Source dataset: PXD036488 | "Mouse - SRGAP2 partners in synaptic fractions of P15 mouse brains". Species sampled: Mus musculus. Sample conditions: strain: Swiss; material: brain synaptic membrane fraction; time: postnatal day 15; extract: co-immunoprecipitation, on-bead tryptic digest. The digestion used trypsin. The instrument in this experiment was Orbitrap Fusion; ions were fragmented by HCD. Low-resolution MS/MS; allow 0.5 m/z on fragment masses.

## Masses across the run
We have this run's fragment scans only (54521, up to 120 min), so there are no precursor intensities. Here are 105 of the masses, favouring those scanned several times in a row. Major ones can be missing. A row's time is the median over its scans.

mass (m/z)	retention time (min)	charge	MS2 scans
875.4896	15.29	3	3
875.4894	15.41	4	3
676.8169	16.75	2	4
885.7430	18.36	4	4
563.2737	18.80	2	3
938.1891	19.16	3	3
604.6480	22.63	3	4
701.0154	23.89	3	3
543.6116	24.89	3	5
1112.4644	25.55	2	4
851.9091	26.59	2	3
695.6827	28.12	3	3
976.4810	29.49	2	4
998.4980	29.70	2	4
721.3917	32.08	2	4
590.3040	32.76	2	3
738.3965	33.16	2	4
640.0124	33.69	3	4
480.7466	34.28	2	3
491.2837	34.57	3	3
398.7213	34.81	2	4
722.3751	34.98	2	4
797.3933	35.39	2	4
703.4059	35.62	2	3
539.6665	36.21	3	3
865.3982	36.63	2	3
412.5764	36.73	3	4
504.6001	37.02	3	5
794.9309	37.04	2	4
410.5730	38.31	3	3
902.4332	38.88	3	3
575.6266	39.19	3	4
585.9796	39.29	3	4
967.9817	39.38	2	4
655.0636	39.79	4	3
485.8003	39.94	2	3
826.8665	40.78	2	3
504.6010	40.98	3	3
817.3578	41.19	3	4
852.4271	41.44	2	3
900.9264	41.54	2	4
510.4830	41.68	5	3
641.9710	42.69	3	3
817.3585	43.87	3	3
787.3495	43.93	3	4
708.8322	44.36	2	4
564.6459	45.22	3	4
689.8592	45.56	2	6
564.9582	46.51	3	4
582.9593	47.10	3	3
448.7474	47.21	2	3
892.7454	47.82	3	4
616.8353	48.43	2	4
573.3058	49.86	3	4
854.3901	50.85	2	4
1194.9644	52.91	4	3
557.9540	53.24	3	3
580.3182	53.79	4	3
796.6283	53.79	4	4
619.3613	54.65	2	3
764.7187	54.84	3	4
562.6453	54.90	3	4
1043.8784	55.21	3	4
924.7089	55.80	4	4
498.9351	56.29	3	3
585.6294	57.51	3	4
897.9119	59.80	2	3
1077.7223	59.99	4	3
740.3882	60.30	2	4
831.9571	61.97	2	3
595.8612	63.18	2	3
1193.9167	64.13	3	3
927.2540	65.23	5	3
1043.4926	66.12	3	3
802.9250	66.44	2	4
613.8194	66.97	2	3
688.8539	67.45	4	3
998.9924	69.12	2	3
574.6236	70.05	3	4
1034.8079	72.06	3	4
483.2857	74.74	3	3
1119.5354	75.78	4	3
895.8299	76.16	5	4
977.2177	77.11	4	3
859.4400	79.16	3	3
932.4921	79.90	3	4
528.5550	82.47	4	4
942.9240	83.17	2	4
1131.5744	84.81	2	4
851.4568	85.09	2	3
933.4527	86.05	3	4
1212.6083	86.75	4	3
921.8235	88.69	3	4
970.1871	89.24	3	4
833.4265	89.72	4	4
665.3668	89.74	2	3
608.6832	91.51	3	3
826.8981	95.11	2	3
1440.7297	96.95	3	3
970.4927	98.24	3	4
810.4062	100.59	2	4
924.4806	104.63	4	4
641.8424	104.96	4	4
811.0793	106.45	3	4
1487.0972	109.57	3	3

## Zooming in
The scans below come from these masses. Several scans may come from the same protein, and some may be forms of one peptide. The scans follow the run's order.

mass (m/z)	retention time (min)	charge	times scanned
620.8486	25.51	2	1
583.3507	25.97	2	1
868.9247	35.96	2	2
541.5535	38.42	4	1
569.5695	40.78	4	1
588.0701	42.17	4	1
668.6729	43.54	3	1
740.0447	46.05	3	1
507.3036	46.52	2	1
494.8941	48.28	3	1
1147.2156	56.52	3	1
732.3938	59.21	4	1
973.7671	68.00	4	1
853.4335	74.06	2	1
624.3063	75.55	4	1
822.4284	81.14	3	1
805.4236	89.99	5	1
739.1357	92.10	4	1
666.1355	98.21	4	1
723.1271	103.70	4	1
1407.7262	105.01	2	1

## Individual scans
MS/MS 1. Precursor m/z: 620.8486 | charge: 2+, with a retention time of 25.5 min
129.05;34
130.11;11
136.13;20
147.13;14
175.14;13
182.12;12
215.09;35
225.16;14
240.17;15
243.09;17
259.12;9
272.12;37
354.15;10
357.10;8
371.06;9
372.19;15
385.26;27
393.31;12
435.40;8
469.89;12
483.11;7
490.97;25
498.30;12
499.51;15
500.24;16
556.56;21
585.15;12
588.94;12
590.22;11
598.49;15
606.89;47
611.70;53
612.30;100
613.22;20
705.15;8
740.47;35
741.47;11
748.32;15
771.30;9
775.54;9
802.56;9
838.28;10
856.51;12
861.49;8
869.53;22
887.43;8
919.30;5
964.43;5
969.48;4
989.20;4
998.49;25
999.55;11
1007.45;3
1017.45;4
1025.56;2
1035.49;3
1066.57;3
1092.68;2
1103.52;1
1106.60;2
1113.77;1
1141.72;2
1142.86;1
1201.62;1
Call: ELEEKNILPR (99%)
Source protein: Phosphatase and actin regulator 1 (Phactr1, Q2M3X8)
Assignments: y(1) +R (175.14); y(2) +P (272.12); y(3) +L (385.26); y(4) +I (498.30); y(6) +KN (740.47); y(7) +E (869.53); y(7)^2+ (435.40); y(8) +E (998.49); y(8)^2+ (500.24); y(9)^2+ +L (556.56); b(2) +EL (243.09); b(3) +E (372.19); b(7) (856.51); b(8) +L (969.48); b(9) +P (1066.57); b(2)-H2O (225.16); b(3)-H2O (354.15); b(4)-H2O (483.11); a(2) (215.09); p-H2O^2+ (611.70); y(6) isotope (741.47); y(8) isotope (999.55)

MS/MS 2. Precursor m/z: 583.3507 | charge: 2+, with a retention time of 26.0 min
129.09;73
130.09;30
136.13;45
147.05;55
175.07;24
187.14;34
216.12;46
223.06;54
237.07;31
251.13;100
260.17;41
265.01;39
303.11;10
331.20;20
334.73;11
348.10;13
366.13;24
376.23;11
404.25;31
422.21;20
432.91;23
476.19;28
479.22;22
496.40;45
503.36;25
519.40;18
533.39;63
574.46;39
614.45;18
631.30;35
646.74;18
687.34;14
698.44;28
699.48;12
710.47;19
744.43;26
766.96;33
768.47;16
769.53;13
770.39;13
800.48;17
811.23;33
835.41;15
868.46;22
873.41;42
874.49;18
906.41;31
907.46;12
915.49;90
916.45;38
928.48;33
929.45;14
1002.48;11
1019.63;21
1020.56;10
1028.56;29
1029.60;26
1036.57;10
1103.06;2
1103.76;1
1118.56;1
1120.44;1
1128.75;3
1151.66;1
Call: HLDLKEVALK (99%)
Source protein: Atlastin-2 (Atl2, Q6PA06)
Assignments: y(1) +K (147.05); y(2) +L (260.17); y(3) +A (331.20); y(6) +KEV (687.34); y(7) +L (800.48); y(8) +D (915.49); y(9) +L (1028.56); b(2) +HL (251.13); b(3) +D (366.13); b(4) +L (479.22); b(7) +KEV (835.41); b(8) +A (906.41); b(9) +L (1019.63); y(1)-H2O (129.09); b(3)-H2O (348.10); b(9)-NH3 (1002.48); a(2) (223.06); p-H2O^2+ (574.46); b(8) isotope (907.46); y(8) isotope (916.45); b(9) isotope (1020.56)

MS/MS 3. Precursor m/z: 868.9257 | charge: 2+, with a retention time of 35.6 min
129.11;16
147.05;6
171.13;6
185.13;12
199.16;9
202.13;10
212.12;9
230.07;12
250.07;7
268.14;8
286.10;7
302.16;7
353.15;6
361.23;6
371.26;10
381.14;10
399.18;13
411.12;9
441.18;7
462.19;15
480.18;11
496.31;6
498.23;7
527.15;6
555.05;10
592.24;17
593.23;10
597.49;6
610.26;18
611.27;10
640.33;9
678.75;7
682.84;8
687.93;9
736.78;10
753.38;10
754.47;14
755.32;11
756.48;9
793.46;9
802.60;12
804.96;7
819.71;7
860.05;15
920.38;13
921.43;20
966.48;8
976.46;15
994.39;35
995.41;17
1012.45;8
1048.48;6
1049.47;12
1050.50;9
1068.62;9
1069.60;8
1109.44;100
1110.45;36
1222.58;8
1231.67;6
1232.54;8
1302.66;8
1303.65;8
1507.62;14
Call: QTPTSLPGSPSSSHGSLP (99%)
Source protein: Interleukin-34 (Il34, Q8R1R4)
Assignments: y(11) (1012.45); y(12) +P (1109.44); y(13) +L (1222.58); y(16) +PTS (1507.62); y(17)^2+ +T (804.96); b(2) +QT (230.07); b(10) (966.48); b(14)^2+ (682.84); y(8)-H2O (753.38); y(11)-H2O (994.39); b(2)-H2O (212.12); b(4)-NH3 (411.12); b(5)-NH3 (498.23); b(6)-H2O (610.26); a(2) (202.13); y(16)^2+ or a(8) (754.47); p-H2O^2+ (860.05); y(11)-H2O isotope (995.41); y(12) isotope (1110.45)

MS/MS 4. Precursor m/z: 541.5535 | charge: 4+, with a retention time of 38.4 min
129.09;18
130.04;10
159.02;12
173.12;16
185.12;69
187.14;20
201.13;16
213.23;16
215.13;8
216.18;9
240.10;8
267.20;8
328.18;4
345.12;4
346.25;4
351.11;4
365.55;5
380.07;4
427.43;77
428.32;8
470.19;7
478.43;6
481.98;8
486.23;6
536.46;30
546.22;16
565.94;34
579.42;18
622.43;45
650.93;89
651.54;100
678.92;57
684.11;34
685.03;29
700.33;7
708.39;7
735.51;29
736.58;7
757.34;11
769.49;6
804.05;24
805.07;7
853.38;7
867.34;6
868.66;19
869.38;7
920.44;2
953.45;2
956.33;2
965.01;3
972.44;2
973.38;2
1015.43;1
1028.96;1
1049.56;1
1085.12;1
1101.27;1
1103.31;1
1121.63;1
Call: LVSQEHLLLSSPEALRQSR (99%)
Source protein: Protein shisa-7 (Shisa7, Q8C3Q5)
Assignments: y(4) (546.22); y(8) (956.33); y(10)^2+ +SS (565.94); y(11)^2+ +L (622.43); y(12)^2+ +L (678.92); y(13)^2+ +L (735.51); y(14)^2+ +H (804.05); y(14)^3+ (536.46); y(15)^2+ +E (868.66); y(15)^3+ (579.42); y(17)^3+ +SQ (650.93); y(18)^3+ +V (684.11); b(2) +LV (213.23); b(8) (920.44); b(13)-H2O^2+ (708.39); a(2) (185.12)

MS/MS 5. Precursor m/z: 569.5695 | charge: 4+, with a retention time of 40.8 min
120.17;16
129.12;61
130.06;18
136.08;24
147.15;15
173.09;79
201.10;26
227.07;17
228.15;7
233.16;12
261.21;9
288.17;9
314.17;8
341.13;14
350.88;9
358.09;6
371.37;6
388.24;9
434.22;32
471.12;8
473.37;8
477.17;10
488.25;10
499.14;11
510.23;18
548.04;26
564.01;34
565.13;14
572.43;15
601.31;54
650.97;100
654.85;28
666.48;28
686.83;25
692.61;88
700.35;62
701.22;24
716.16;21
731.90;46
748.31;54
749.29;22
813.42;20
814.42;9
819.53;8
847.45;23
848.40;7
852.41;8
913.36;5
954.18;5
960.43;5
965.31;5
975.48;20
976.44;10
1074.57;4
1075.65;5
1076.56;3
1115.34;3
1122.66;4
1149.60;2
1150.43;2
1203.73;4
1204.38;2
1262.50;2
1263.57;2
Call: SLIYRDVKPENFLVGRPGSK (99%)
Source protein: Casein kinase I isoform gamma-2 (Csnk1g2, Q8BVP5)
Assignments: y(1) +K (147.15); y(4) +PGS (388.24); y(6) +GR (601.31); y(7) +V (700.35); y(7)^2+ (350.88); y(8) +L (813.42); y(9) +F (960.43); y(10) +N (1074.57); y(11) +E (1203.73); y(12)^2+ +P (650.97); y(12)^3+ (434.22); y(14)^3+ +VK (510.23); y(17)^3+ +YRD (654.85); y(18)^3+ +I (692.61); b(2) +SL (201.10); b(3) +I (314.17); b(4) +Y (477.17); b(6) +RD (748.31); b(7) +V (847.45); b(8) +K (975.48); b(12)^2+ (731.90); y(1)-H2O (129.12); a(2) (173.09); b(8)^2+ or b(12)^3+ (488.25); F immonium (120.17); Y immonium (136.08); y(7) isotope (701.22); b(6) isotope (749.29); y(8) isotope (814.42); b(7) isotope (848.40); b(8) isotope (976.44)

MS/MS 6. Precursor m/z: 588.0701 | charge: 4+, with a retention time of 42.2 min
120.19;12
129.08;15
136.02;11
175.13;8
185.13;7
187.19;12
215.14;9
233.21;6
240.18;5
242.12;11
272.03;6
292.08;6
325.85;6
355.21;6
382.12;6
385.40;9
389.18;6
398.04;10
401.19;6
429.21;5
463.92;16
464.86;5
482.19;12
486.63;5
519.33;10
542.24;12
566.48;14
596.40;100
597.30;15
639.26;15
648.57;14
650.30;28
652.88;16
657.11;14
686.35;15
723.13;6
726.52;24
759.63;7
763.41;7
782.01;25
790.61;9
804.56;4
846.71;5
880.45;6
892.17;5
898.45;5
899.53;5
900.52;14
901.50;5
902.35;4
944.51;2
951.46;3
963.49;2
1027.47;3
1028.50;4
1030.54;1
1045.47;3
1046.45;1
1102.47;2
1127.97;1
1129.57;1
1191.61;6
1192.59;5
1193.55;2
Call: QGTLEQLQFIPGHHLPQHLR (99%)
Source protein: Protein shisa-7 (Shisa7, Q8C3Q5)
Assignments: y(1) +R (175.13); y(5) (650.30); y(5)^2+ (325.85); y(6) +L (763.41); y(7) +H (900.52); y(8)^2+ +H (519.33); y(10) +PG (1191.61); y(10)^2+ (596.40); y(10)^3+ (398.04); y(11)^2+ +I (652.88); y(12)^2+ +F (726.52); y(13)^2+ +Q (790.61); b(8) (898.45); b(9) +F (1045.47); b(6)-H2O (639.26); b(8)-H2O (880.45); b(9)-H2O (1027.47); b(9)-NH3 (1028.50); b(12)^2+ or b(6) (657.11); F immonium (120.19); y(7) isotope (901.50); b(9) isotope (1046.45); y(10) isotope (1192.59)

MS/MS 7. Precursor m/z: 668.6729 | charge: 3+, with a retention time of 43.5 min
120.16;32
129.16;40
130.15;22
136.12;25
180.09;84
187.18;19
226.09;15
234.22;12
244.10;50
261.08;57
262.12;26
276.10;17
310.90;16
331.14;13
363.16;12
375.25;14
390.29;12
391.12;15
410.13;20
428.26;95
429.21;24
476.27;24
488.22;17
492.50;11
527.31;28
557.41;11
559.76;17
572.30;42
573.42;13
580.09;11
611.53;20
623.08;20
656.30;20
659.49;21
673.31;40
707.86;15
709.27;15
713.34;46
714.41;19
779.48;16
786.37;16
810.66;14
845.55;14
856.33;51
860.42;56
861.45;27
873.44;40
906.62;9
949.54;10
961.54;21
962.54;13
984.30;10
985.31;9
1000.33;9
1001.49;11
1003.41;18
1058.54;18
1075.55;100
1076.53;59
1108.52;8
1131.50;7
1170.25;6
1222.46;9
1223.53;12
Call: SREGPEAEFQSLTPSQIK (99%)
Source protein: Uncharacterized protein C1orf198 homolog (Q8C3W1)
Assignments: y(5) (572.30); y(6) +T (673.31); y(7) +L (786.37); y(8) +S (873.44); y(9) +Q (1001.49); b(2) +SR (244.10); b(3)^2+ +E (187.18); b(5) +GP (527.31); b(6) +E (656.30); b(8) +AE (856.33); b(9) +F (1003.41); b(10) +Q (1131.50); y(1)-H2O (129.16); b(2)-H2O (226.09); b(7)-H2O (709.27); b(10)-H2O^2+ (557.41); b(13)-H2O^2+ (707.86); F immonium (120.16); y(5) isotope (573.42)

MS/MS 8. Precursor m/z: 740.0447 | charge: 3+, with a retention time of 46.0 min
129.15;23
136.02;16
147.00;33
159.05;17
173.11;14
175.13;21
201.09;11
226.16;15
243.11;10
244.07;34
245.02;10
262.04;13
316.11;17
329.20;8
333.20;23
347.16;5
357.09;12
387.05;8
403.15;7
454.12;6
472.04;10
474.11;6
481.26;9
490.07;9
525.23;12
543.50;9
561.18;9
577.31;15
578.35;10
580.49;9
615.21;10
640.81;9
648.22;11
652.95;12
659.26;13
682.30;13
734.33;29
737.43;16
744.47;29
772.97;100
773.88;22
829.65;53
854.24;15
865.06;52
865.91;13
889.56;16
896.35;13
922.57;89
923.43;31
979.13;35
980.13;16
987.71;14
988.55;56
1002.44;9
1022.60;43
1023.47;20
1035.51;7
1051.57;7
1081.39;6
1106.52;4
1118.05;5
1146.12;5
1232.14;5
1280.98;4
Call: SSSLDALGPARKEEEAPFWK (99%)
Source protein: Uncharacterized protein C1orf198 homolog (Q8C3W1)
Assignments: y(2) +WK (333.20); y(4) +PF (577.31); y(5) +A (648.22); y(7)^2+ +EE (454.12); y(8) +E (1035.51); y(12)^2+ (744.47); y(13)^2+ +G (772.97); y(14)^2+ +L (829.65); y(15)^2+ +A (865.06); y(16)^2+ +D (922.57); y(17)^2+ +L (979.13); y(18)^2+ +S (1022.60); y(18)^3+ (682.30); b(2) +SS (175.13); b(3) +S (262.04); b(5) +LD (490.07); b(6) +A (561.18); b(17)^3+ (580.49); y(1)-H2O (129.15); y(2)-NH3 (316.11); b(3)-H2O (244.07); b(4)-H2O (357.09); a(4) (347.16); y(1) or a(2) (147.00); p-H2O^3+ (734.33); W immonium (159.05)

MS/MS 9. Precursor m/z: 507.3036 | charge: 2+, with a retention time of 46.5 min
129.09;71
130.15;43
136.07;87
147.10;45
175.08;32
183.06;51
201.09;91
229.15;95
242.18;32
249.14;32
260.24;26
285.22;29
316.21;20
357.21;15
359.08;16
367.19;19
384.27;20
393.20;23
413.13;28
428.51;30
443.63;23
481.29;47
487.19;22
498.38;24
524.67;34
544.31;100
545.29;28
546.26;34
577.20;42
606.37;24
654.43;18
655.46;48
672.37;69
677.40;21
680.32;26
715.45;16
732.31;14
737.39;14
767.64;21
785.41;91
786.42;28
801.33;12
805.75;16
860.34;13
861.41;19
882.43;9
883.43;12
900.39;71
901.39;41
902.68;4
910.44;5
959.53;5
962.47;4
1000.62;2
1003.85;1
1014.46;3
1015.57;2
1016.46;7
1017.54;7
Call: LDLQGNILK (99%)
Source protein: Chondroadherin-like protein (Chadl, E9Q7T7)
Assignments: y(1) +K (147.10); y(2) +L (260.24); y(4) +NI (487.19); y(5) +G (544.31); y(6) +Q (672.37); y(7) +L (785.41); y(7)^2+ (393.20); y(8) +D (900.39); b(2) +LD (229.15); y(1)-H2O (129.09); y(2)-H2O (242.18); y(8)-H2O (882.43); y(8)-NH3 (883.43); b(7)-NH3 (737.39); a(2) (201.09); p-H2O^2+ (498.38); y(5) isotope (545.29); y(7) isotope (786.42); y(8) isotope (901.39)

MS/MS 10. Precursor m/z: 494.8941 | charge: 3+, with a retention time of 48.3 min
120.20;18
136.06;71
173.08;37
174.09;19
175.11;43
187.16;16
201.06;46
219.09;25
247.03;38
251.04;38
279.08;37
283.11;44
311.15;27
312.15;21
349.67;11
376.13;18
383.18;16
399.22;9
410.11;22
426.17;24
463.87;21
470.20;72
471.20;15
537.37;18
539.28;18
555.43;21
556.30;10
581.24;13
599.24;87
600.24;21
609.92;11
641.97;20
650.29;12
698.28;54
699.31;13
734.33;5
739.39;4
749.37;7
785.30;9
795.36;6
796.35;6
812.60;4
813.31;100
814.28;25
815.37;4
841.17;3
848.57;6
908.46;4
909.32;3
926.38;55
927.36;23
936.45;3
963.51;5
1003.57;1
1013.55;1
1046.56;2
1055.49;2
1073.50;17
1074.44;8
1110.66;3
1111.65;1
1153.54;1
Call: MDYFLDVESAHR (99%)
Source protein: Phosphatase and actin regulator 1 (Phactr1, Q2M3X8)
Assignments: y(1) +R (175.11); y(2) +H (312.15); y(3) +A (383.18); y(4) +S (470.20); y(5) +E (599.24); y(6) +V (698.28); y(6)^2+ (349.67); y(7) +D (813.31); y(8) +L (926.38); y(8)^2+ (463.87); y(9) +F (1073.50); y(9)^2+ (537.37); b(2) +MD (247.03); b(3) +Y (410.11); b(4)^2+ +F (279.08); b(6) +LD (785.30); y(5)-H2O (581.24); y(7)-H2O (795.36); y(8)-H2O (908.46); y(10)-H2O^2+ (609.92); a(2) (219.09); Y immonium (136.06); y(4) isotope (471.20); y(5) isotope (600.24); y(6) isotope (699.31); y(7) isotope (814.28); y(8) isotope (927.36); y(9) isotope (1074.44)

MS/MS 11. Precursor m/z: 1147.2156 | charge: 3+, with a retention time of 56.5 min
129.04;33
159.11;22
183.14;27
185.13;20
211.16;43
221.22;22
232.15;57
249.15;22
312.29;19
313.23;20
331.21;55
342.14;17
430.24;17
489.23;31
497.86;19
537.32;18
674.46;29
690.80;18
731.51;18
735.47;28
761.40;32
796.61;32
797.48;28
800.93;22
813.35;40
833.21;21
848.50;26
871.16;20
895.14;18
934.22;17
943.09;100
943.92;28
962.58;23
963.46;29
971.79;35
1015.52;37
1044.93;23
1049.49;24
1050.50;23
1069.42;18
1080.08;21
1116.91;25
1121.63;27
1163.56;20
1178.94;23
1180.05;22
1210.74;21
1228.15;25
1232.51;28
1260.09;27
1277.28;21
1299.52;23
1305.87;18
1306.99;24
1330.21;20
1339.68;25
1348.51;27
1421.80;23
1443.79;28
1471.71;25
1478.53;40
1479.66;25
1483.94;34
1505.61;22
Call: GAVDSPSQAGPLETTSGPPVLGGNSNSNSSGGAGTVGR (90%)
Source protein: Isoform 4 of SH2B adapter protein 1 (Sh2b1, Q91ZM2-4) (or a close relative)
Assignments: y(2) +GR (232.15); y(3) +V (331.21); y(5) +GT (489.23); y(8) +GGA (674.46); y(9) +S (761.40); y(10) +S (848.50); y(12) +SN (1049.49); y(13) +N (1163.56); y(17) (1478.53); y(18)^2+ +L (796.61); y(21)^2+ +PPV (943.09); y(22)^2+ +G (971.79); y(33)^2+ (1505.61); b(2) +GA (129.04); b(5) +VDS (430.24); b(9) (813.35); y(3)-H2O (313.23); y(14)-H2O (1232.51); y(27)-H2O^2+ (1228.15); y(11) or y(22)-H2O^2+ (962.58); y(17) isotope (1479.66)

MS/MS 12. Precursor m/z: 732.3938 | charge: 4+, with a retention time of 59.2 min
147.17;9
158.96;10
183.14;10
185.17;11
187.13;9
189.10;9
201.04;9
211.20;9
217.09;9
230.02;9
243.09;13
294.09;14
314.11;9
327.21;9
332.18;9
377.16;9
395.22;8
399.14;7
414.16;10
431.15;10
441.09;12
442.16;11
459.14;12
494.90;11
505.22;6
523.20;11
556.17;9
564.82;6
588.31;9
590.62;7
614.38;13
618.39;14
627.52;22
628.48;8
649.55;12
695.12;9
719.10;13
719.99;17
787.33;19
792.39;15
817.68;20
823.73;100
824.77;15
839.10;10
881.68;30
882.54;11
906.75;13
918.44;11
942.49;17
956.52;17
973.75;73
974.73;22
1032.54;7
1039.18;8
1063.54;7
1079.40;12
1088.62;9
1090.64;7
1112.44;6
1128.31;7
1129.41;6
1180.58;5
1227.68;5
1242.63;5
Call: SENGAPPVTQPSPLNPLHGQIPHILGQK (90%)
Source protein: Isoform 4 of SH2B adapter protein 1 (Sh2b1, Q91ZM2-4)
Assignments: y(1) +K (147.17); y(3) +GQ (332.18); y(7) (792.39); y(10) +GQI (1090.64); y(11) +H (1227.68); y(11)^2+ (614.38); y(16)^2+ (881.68); y(16)^3+ (588.31); y(18)^2+ +PS (973.75); y(18)^3+ (649.55); y(23)^3+ (823.73); b(2) +SE (217.09); b(5) +NGA (459.14); b(6) +P (556.17); b(5)-H2O (441.09); a(2) (189.10); a(5) (431.15); b(3)-NH3 or y(3)-H2O (314.11)

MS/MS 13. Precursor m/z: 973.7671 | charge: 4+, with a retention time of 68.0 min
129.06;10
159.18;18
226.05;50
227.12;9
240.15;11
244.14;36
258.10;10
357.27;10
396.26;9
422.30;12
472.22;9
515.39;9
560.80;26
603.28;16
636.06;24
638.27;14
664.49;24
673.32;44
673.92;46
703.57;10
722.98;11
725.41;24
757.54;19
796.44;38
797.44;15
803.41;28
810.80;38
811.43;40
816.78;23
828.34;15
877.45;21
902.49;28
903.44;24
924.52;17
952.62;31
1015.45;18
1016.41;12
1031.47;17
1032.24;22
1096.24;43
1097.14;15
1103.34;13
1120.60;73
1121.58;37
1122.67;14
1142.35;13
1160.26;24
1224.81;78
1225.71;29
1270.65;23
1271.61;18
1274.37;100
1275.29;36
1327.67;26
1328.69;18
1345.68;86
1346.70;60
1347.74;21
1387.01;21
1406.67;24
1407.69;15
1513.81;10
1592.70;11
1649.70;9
Call: DREAKPVPQEQQTLPSVSAEQEVPQPVQAPASLLPK (90%)
Source protein: Uncharacterized protein C1orf198 homolog (Q8C3W1)
Assignments: y(2) +PK (244.14); y(3) +L (357.27); y(7) (725.41); y(9) +QA (924.52); y(11) +PV (1120.60); y(11)^2+ (560.80); y(13) +PQ (1345.68); y(13)^2+ (673.32); y(14)^2+ +V (722.98); b(4) (472.22); b(12) (1406.67); b(14)^2+ +TL (810.80); b(17)^2+ +PSV (952.62); b(19)^2+ +SA (1031.47); b(20)^2+ +E (1096.24); b(21)^2+ +Q (1160.26); b(22)^2+ +E (1224.81); b(22)^3+ (816.78); b(23)^2+ +V (1274.37); b(25)^2+ +PQ (1387.01); y(1)-H2O (129.06); y(2)-H2O (226.05); y(13)-H2O (1327.67); b(18)^3+ or y(13)-H2O^2+ (664.49); y(8) or b(7) (796.44); y(11) isotope (1121.58); y(13) isotope (1346.70); b(12) isotope (1407.69)

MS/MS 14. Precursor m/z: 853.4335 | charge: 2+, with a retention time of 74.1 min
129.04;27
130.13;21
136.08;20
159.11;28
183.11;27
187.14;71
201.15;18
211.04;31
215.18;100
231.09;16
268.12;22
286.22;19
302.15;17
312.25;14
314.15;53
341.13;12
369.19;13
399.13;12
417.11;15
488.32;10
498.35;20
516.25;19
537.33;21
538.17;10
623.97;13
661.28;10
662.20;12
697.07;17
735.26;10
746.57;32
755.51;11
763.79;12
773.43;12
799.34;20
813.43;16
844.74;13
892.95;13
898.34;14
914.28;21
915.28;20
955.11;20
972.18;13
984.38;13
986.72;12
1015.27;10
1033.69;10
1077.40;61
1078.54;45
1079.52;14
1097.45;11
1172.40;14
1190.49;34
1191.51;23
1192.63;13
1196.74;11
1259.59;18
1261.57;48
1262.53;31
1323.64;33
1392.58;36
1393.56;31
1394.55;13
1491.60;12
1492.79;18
Call: TLVMAIYDFDRFSK (99%)
Source protein: Synaptotagmin-2 (Syt2, P46097)
Assignments: y(4) (537.33); y(6) +FD (799.34); y(7) +D (914.28); y(8) +Y (1077.40); y(9) +I (1190.49); y(10) +A (1261.57); y(11) +M (1392.58); y(11)^2+ (697.07); y(12) +V (1491.60); y(12)^2+ (746.57); b(2) +TL (215.18); b(3) +V (314.15); b(5) +MA (516.25); y(1)-H2O (129.04); b(5)-H2O (498.35); a(2) (187.14); a(3) (286.22); a(4) (417.11); a(5) (488.32); Y immonium (136.08); y(4) isotope (538.17); y(8) isotope (1078.54); y(9) isotope (1191.51); y(10) isotope (1262.53); y(11) isotope (1393.56)

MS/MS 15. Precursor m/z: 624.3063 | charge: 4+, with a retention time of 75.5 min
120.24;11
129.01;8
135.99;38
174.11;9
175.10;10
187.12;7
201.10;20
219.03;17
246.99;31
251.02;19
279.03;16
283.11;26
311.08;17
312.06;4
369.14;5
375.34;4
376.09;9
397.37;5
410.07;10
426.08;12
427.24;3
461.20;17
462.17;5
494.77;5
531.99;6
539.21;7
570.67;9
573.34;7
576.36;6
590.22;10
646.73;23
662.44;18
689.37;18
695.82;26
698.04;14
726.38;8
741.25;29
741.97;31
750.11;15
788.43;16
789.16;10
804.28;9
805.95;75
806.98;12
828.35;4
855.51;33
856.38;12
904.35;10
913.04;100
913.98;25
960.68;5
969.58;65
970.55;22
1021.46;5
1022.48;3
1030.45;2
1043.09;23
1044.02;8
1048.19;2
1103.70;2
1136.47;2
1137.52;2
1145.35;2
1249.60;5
Relative to scan 10, the neutral mass is about 1011.54 Da heavier. Recurring here: scan 10's b(2), b(3) and y(1). Moved by the same mass, divided by the ion's charge: that scan's y(6)^2+ to 855.51 (y(15)^2+ here), y(8)^2+ to 969.58 (y(17)^2+ here), y(9)^2+ to 1043.09 (y(18)^2+ here).
Call: MDYFLDVESAHRLLDVESAQR (99%)
Source protein: Phosphatase and actin regulator 1 (Phactr1, Q2M3X8)
Assignments: y(1) +R (175.10); y(4) +SAQ (461.20); y(5) +E (590.22); y(6) +V (689.37); y(7) +D (804.28); y(9) +LL (1030.45); y(11)^2+ +HR (662.44); y(12)^2+ +A (698.04); y(13)^2+ +S (741.25); y(13)^3+ (494.77); y(14)^2+ +E (805.95); y(15)^2+ +V (855.51); y(15)^3+ (570.67); y(16)^2+ +D (913.04); y(17)^2+ +L (969.58); y(18)^2+ +F (1043.09); y(18)^3+ (695.82); y(19)^3+ +Y (750.11); y(20)^3+ +D (788.43); b(2) +MD (246.99); b(3) +Y (410.07); y(5)-NH3 (573.34); y(17)-H2O^2+ (960.68); b(4)-H2O (539.21); a(2) (219.03); F immonium (120.24); Y immonium (135.99); y(4) isotope (462.17)

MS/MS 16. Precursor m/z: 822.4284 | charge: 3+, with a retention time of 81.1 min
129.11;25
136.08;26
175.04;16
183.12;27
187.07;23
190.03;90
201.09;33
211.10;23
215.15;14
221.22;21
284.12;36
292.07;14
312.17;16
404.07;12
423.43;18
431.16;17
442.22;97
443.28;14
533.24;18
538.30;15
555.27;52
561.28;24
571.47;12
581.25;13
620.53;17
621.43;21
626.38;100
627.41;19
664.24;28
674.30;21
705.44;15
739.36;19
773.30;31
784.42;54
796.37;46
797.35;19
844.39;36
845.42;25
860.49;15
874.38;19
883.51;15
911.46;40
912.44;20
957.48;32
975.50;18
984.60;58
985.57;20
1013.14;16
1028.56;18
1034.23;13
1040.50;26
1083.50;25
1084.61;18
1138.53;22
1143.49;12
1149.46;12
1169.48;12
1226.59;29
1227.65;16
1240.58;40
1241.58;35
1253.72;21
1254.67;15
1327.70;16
Call: LELGHNPLTYTGEEDGLALPGLR (99%)
Source protein: Chondroadherin-like protein (Chadl, E9Q7T7)
Assignments: y(1) +R (175.04); y(4) +PGL (442.22); y(5) +L (555.27); y(6) +A (626.38); y(7) +L (739.36); y(9) +DG (911.46); y(10) +E (1040.50); y(11) +E (1169.48); y(12) +G (1226.59); y(13) +T (1327.70); b(8) (874.38); b(9) +T (975.50); b(10) +Y (1138.53); b(11)^2+ +T (620.53); y(5)-NH3 (538.30); b(9)-H2O (957.48); a(2) (215.15); b(6) or y(13)^2+ (664.24); y(8) or y(15)^2+ (796.37); Y immonium (136.08); y(4) isotope (443.28); y(6) isotope (627.41); y(9) isotope (912.44); y(12) isotope (1227.65)

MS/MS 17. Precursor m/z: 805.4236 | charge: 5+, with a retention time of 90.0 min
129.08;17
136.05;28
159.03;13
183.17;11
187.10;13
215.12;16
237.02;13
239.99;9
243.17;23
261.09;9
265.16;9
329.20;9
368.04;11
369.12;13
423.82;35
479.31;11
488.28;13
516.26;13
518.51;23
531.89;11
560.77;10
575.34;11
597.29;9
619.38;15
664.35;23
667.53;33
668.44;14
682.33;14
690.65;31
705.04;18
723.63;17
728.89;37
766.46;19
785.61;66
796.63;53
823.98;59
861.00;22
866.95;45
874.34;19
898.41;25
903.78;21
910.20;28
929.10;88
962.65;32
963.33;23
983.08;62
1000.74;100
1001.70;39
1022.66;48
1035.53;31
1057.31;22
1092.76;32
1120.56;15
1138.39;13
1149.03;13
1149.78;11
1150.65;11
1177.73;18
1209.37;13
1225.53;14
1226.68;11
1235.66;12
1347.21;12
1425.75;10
Call: LELGHNPLTYTGEEDGLALPGLRELALDHGSLQALGPR (99%)
Source protein: Chondroadherin-like protein (Chadl, E9Q7T7)
Assignments: y(3) +GPR (329.20); y(9) (898.41); y(10) +H (1035.53); y(10)^2+ (518.51); y(19)^2+ (1000.74); y(19)^3+ (667.53); y(20)^2+ +L (1057.31); y(21)^2+ +A (1092.76); y(21)^3+ (728.89); y(22)^2+ +L (1149.03); y(23)^2+ +G (1177.73); y(23)^3+ (785.61); y(24)^2+ +D (1235.66); y(24)^3+ (823.98); y(26)^3+ +EE (910.20); y(27)^3+ +G (929.10); y(28)^3+ +T (962.65); b(2) +LE (243.17); b(6) (664.35); b(8) +PL (874.34); b(9)^2+ +T (488.28); b(10) +Y (1138.39); b(13) +TGE (1425.75); a(2) (215.12); y(25)^3+ or y(16)^2+ (866.95); b(10)-H2O or y(32)^3+ (1120.56); Y immonium (136.05)

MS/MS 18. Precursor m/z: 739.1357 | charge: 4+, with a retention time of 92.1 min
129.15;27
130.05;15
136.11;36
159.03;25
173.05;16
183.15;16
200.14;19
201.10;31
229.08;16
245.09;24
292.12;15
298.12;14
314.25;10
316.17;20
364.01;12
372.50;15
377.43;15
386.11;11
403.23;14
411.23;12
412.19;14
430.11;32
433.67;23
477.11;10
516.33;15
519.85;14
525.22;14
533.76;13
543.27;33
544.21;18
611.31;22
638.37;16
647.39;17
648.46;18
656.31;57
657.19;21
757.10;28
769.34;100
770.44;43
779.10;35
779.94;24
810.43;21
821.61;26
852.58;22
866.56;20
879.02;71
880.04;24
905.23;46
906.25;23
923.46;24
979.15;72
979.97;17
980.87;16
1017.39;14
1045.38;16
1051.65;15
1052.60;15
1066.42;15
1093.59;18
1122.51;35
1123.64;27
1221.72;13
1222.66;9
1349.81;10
Call: EYHILLPMSLDEYQVAQLYMIQKK (99%)
Source protein: Membrane-associated phosphatidylinositol transfer protein 1 (Pitpnm1, O35954)
Assignments: y(3) +QKK (403.23); y(4) +I (516.33); y(5) +M (647.39); y(6) +Y (810.43); y(7) +L (923.46); y(8) +Q (1051.65); y(9) +A (1122.51); y(10) +V (1221.72); y(10)^2+ (611.31); y(11) +Q (1349.81); y(12)^2+ +Y (757.10); y(13)^2+ +E (821.61); y(14)^2+ +D (879.02); y(16)^2+ +SL (979.15); b(3) +EYH (430.11); b(4) +I (543.27); b(5) +L (656.31); b(6) +L (769.34); b(7)^2+ +P (433.67); b(3)-H2O (412.19); b(4)-H2O (525.22); b(5)-H2O (638.37); b(9)-H2O (1066.42); b(7) or b(14)^2+ (866.56); Y immonium (136.11); b(5) isotope (657.19); b(6) isotope (770.44); y(9) isotope (1123.64); y(10) isotope (1222.66)

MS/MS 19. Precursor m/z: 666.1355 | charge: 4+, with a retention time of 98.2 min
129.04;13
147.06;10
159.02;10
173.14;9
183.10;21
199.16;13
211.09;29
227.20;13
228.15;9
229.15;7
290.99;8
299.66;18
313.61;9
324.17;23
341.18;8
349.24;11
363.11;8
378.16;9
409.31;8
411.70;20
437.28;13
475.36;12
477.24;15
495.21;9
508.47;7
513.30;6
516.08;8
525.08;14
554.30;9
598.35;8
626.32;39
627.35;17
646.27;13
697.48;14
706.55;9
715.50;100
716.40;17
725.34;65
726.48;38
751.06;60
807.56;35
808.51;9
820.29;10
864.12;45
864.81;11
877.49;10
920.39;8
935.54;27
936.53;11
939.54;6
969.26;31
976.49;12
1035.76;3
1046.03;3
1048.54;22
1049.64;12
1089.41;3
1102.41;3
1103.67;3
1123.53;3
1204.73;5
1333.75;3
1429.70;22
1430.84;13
Call: ELRNLVPLLLAPENLVEKEISGSK (99%)
Source protein: Atlastin-2 (Atl2, Q6PA06)
Assignments: y(1) +K (147.06); y(3) +GS (290.99); y(4) +S (378.16); y(8) (877.49); y(9) +V (976.49); y(13) (1429.70); y(13)^2+ (715.50); y(13)^3+ (477.24); y(14)^2+ +A (751.06); y(15)^2+ +L (807.56); y(16)^2+ +L (864.12); y(17)^2+ +L (920.39); y(18)^2+ +P (969.26); b(4) (513.30); b(5) +L (626.32); b(5)^2+ (313.61); b(6) +V (725.34); b(6)^2+ (363.11); b(7)^2+ +P (411.70); b(8) +L (935.54); b(9) +L (1048.54); b(9)^2+ (525.08); y(1)-H2O (129.04); y(13)-H2O^2+ (706.55); b(4)-H2O (495.21); a(5) (598.35); a(11) (1204.73); b(5) isotope (627.35); b(6) isotope (726.48); b(8) isotope (936.53); b(9) isotope (1049.64); y(13) isotope (1430.84)

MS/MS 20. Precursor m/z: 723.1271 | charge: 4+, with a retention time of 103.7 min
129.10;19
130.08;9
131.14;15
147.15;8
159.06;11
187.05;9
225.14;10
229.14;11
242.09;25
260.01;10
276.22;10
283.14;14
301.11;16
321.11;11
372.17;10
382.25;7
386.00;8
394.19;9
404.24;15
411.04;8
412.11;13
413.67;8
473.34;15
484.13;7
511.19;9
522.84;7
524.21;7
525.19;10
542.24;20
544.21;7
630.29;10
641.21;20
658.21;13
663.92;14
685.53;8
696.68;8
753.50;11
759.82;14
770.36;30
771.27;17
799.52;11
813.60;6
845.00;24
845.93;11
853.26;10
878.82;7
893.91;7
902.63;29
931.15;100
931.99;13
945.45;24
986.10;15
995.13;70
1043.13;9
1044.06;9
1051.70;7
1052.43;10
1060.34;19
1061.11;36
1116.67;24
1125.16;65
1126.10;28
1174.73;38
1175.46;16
Call: IQGGSVVEMQGDEMTRIIWELIKEK (99%)
Source protein: Isocitrate dehydrogenase [NADP] cytoplasmic (Idh1, O88844)
Assignments: y(1) +K (147.15); y(2) +E (276.22); y(3) +K (404.24); y(5) +LI (630.29); y(7) +WE (945.45); y(7)^2+ (473.34); y(13)^2+ (845.00); y(14)^2+ +D (902.63); y(15)^2+ +G (931.15); y(16)^2+ +Q (995.13); y(16)^3+ (663.92); y(18)^2+ +EM (1125.16); y(19)^2+ +V (1174.73); b(2) +IQ (242.09); b(6) (542.24); b(7) +V (641.21); b(8) +E (770.36); y(16)-H2O^2+ (986.10); y(17)-H2O^2+ (1051.70); b(2)-NH3 (225.14); b(6)-H2O (524.21); b(6)-NH3 (525.19); W immonium (159.06); b(8) isotope (771.27)

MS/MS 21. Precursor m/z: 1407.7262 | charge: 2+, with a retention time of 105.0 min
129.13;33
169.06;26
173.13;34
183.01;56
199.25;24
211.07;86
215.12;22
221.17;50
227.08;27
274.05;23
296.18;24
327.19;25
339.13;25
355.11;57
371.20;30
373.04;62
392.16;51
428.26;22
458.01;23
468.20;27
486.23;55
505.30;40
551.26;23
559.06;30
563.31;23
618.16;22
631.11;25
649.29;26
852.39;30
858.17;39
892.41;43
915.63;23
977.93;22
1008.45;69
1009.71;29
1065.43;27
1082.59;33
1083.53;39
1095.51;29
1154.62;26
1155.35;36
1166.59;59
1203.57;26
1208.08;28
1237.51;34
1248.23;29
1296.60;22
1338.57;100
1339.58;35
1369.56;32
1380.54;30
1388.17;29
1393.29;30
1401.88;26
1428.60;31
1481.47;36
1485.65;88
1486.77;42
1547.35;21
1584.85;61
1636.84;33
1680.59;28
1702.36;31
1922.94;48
Call: SATLLYDQPLQVFTAASSSSELLSGTK (99%)
Source protein: Erbin (Erbin, Q80TH2)
Assignments: y(4) (392.16); y(5) +L (505.30); y(6) +L (618.16); y(10) (1008.45); y(11) +S (1095.51); y(12) +A (1166.59); y(13) +A (1237.51); y(14) +T (1338.57); y(15) +F (1485.65); y(16) +V (1584.85); y(19) +PLQ (1922.94); y(21)^2+ +DQ (1083.53); b(4) (373.04); b(5) +L (486.23); b(6) +Y (649.29); b(8) +DQ (892.41); y(1)-H2O (129.13); b(4)-H2O (355.11); b(5)-H2O (468.20); y(14) isotope (1339.58); y(15) isotope (1486.77)

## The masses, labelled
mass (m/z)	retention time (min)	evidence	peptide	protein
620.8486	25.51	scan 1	ELEEKNILPR	Phactr1
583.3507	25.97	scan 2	HLDLKEVALK	Atl2
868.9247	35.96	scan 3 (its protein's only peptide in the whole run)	QTPTSLPGSPSSSHGSLP	Il34 (rests on one peptide)
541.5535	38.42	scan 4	LVSQEHLLLSSPEALRQSR	Shisa7
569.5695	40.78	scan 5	SLIYRDVKPENFLVGRPGSK	Csnk1g2
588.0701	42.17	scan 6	QGTLEQLQFIPGHHLPQHLR	Shisa7
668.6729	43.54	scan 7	SREGPEAEFQSLTPSQIK	Uncharacterized protein C1orf198 homolog (Q8C3W1)
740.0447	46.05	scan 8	SSSLDALGPARKEEEAPFWK	Uncharacterized protein C1orf198 homolog (Q8C3W1)
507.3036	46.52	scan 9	LDLQGNILK	Chadl
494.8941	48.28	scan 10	MDYFLDVESAHR	Phactr1
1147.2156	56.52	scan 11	GAVDSPSQAGPLETTSGPPVLGGNSNSNSSGGAGTVGR	Sh2b1 (or a close relative)
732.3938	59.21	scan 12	SENGAPPVTQPSPLNPLHGQIPHILGQK	Sh2b1
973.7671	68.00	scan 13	DREAKPVPQEQQTLPSVSAEQEVPQPVQAPASLLPK	Uncharacterized protein C1orf198 homolog (Q8C3W1)
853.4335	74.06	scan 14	TLVMAIYDFDRFSK	Syt2
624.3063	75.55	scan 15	MDYFLDVESAHRLLDVESAQR	Phactr1
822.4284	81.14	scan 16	LELGHNPLTYTGEEDGLALPGLR	Chadl
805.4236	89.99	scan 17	LELGHNPLTYTGEEDGLALPGLRELALDHGSLQALGPR	Chadl
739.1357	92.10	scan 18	EYHILLPMSLDEYQVAQLYMIQKK	Pitpnm1
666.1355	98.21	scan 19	ELRNLVPLLLAPENLVEKEISGSK	Atl2
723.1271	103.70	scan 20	IQGGSVVEMQGDEMTRIIWELIKEK	Idh1
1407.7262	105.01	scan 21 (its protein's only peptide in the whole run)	SATLLYDQPLQVFTAASSSSELLSGTK	Erbin (rests on one peptide)

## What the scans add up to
- Scans 1, 10 and 15: 3 peptides of Phosphatase and actin regulator 1 (Phactr1, Q2M3X8). These scans cover residues 6-26 and 436-445 of its 580 residues.
- Scans 2 and 19: 2 peptides of Atlastin-2 (Atl2, Q6PA06). These scans cover residues 323-346 and 418-427 of its 583 residues.
- Scans 4 and 6: 2 peptides of Protein shisa-7 (Shisa7, Q8C3Q5). These scans cover residues 428-446 and 530-549 of its 558 residues.
- Scans 7, 8 and 13: 3 peptides of Uncharacterized protein C1orf198 homolog (Q8C3W1). These scans cover residues 174-193, 199-216 and 237-272 of its 322 residues.
- Scans 9, 16 and 17: 3 peptides of Chondroadherin-like protein (Chadl, E9Q7T7). These scans cover residues 66-74 and 234-271 of its 748 residues.
- Scans 11 and 12: 2 peptides of Isoform 4 of SH2B adapter protein 1 (Sh2b1, Q91ZM2-4). These scans cover residues 174-211 and 648-675 of its 724 residues. 1 of the peptides could also come from a close relative.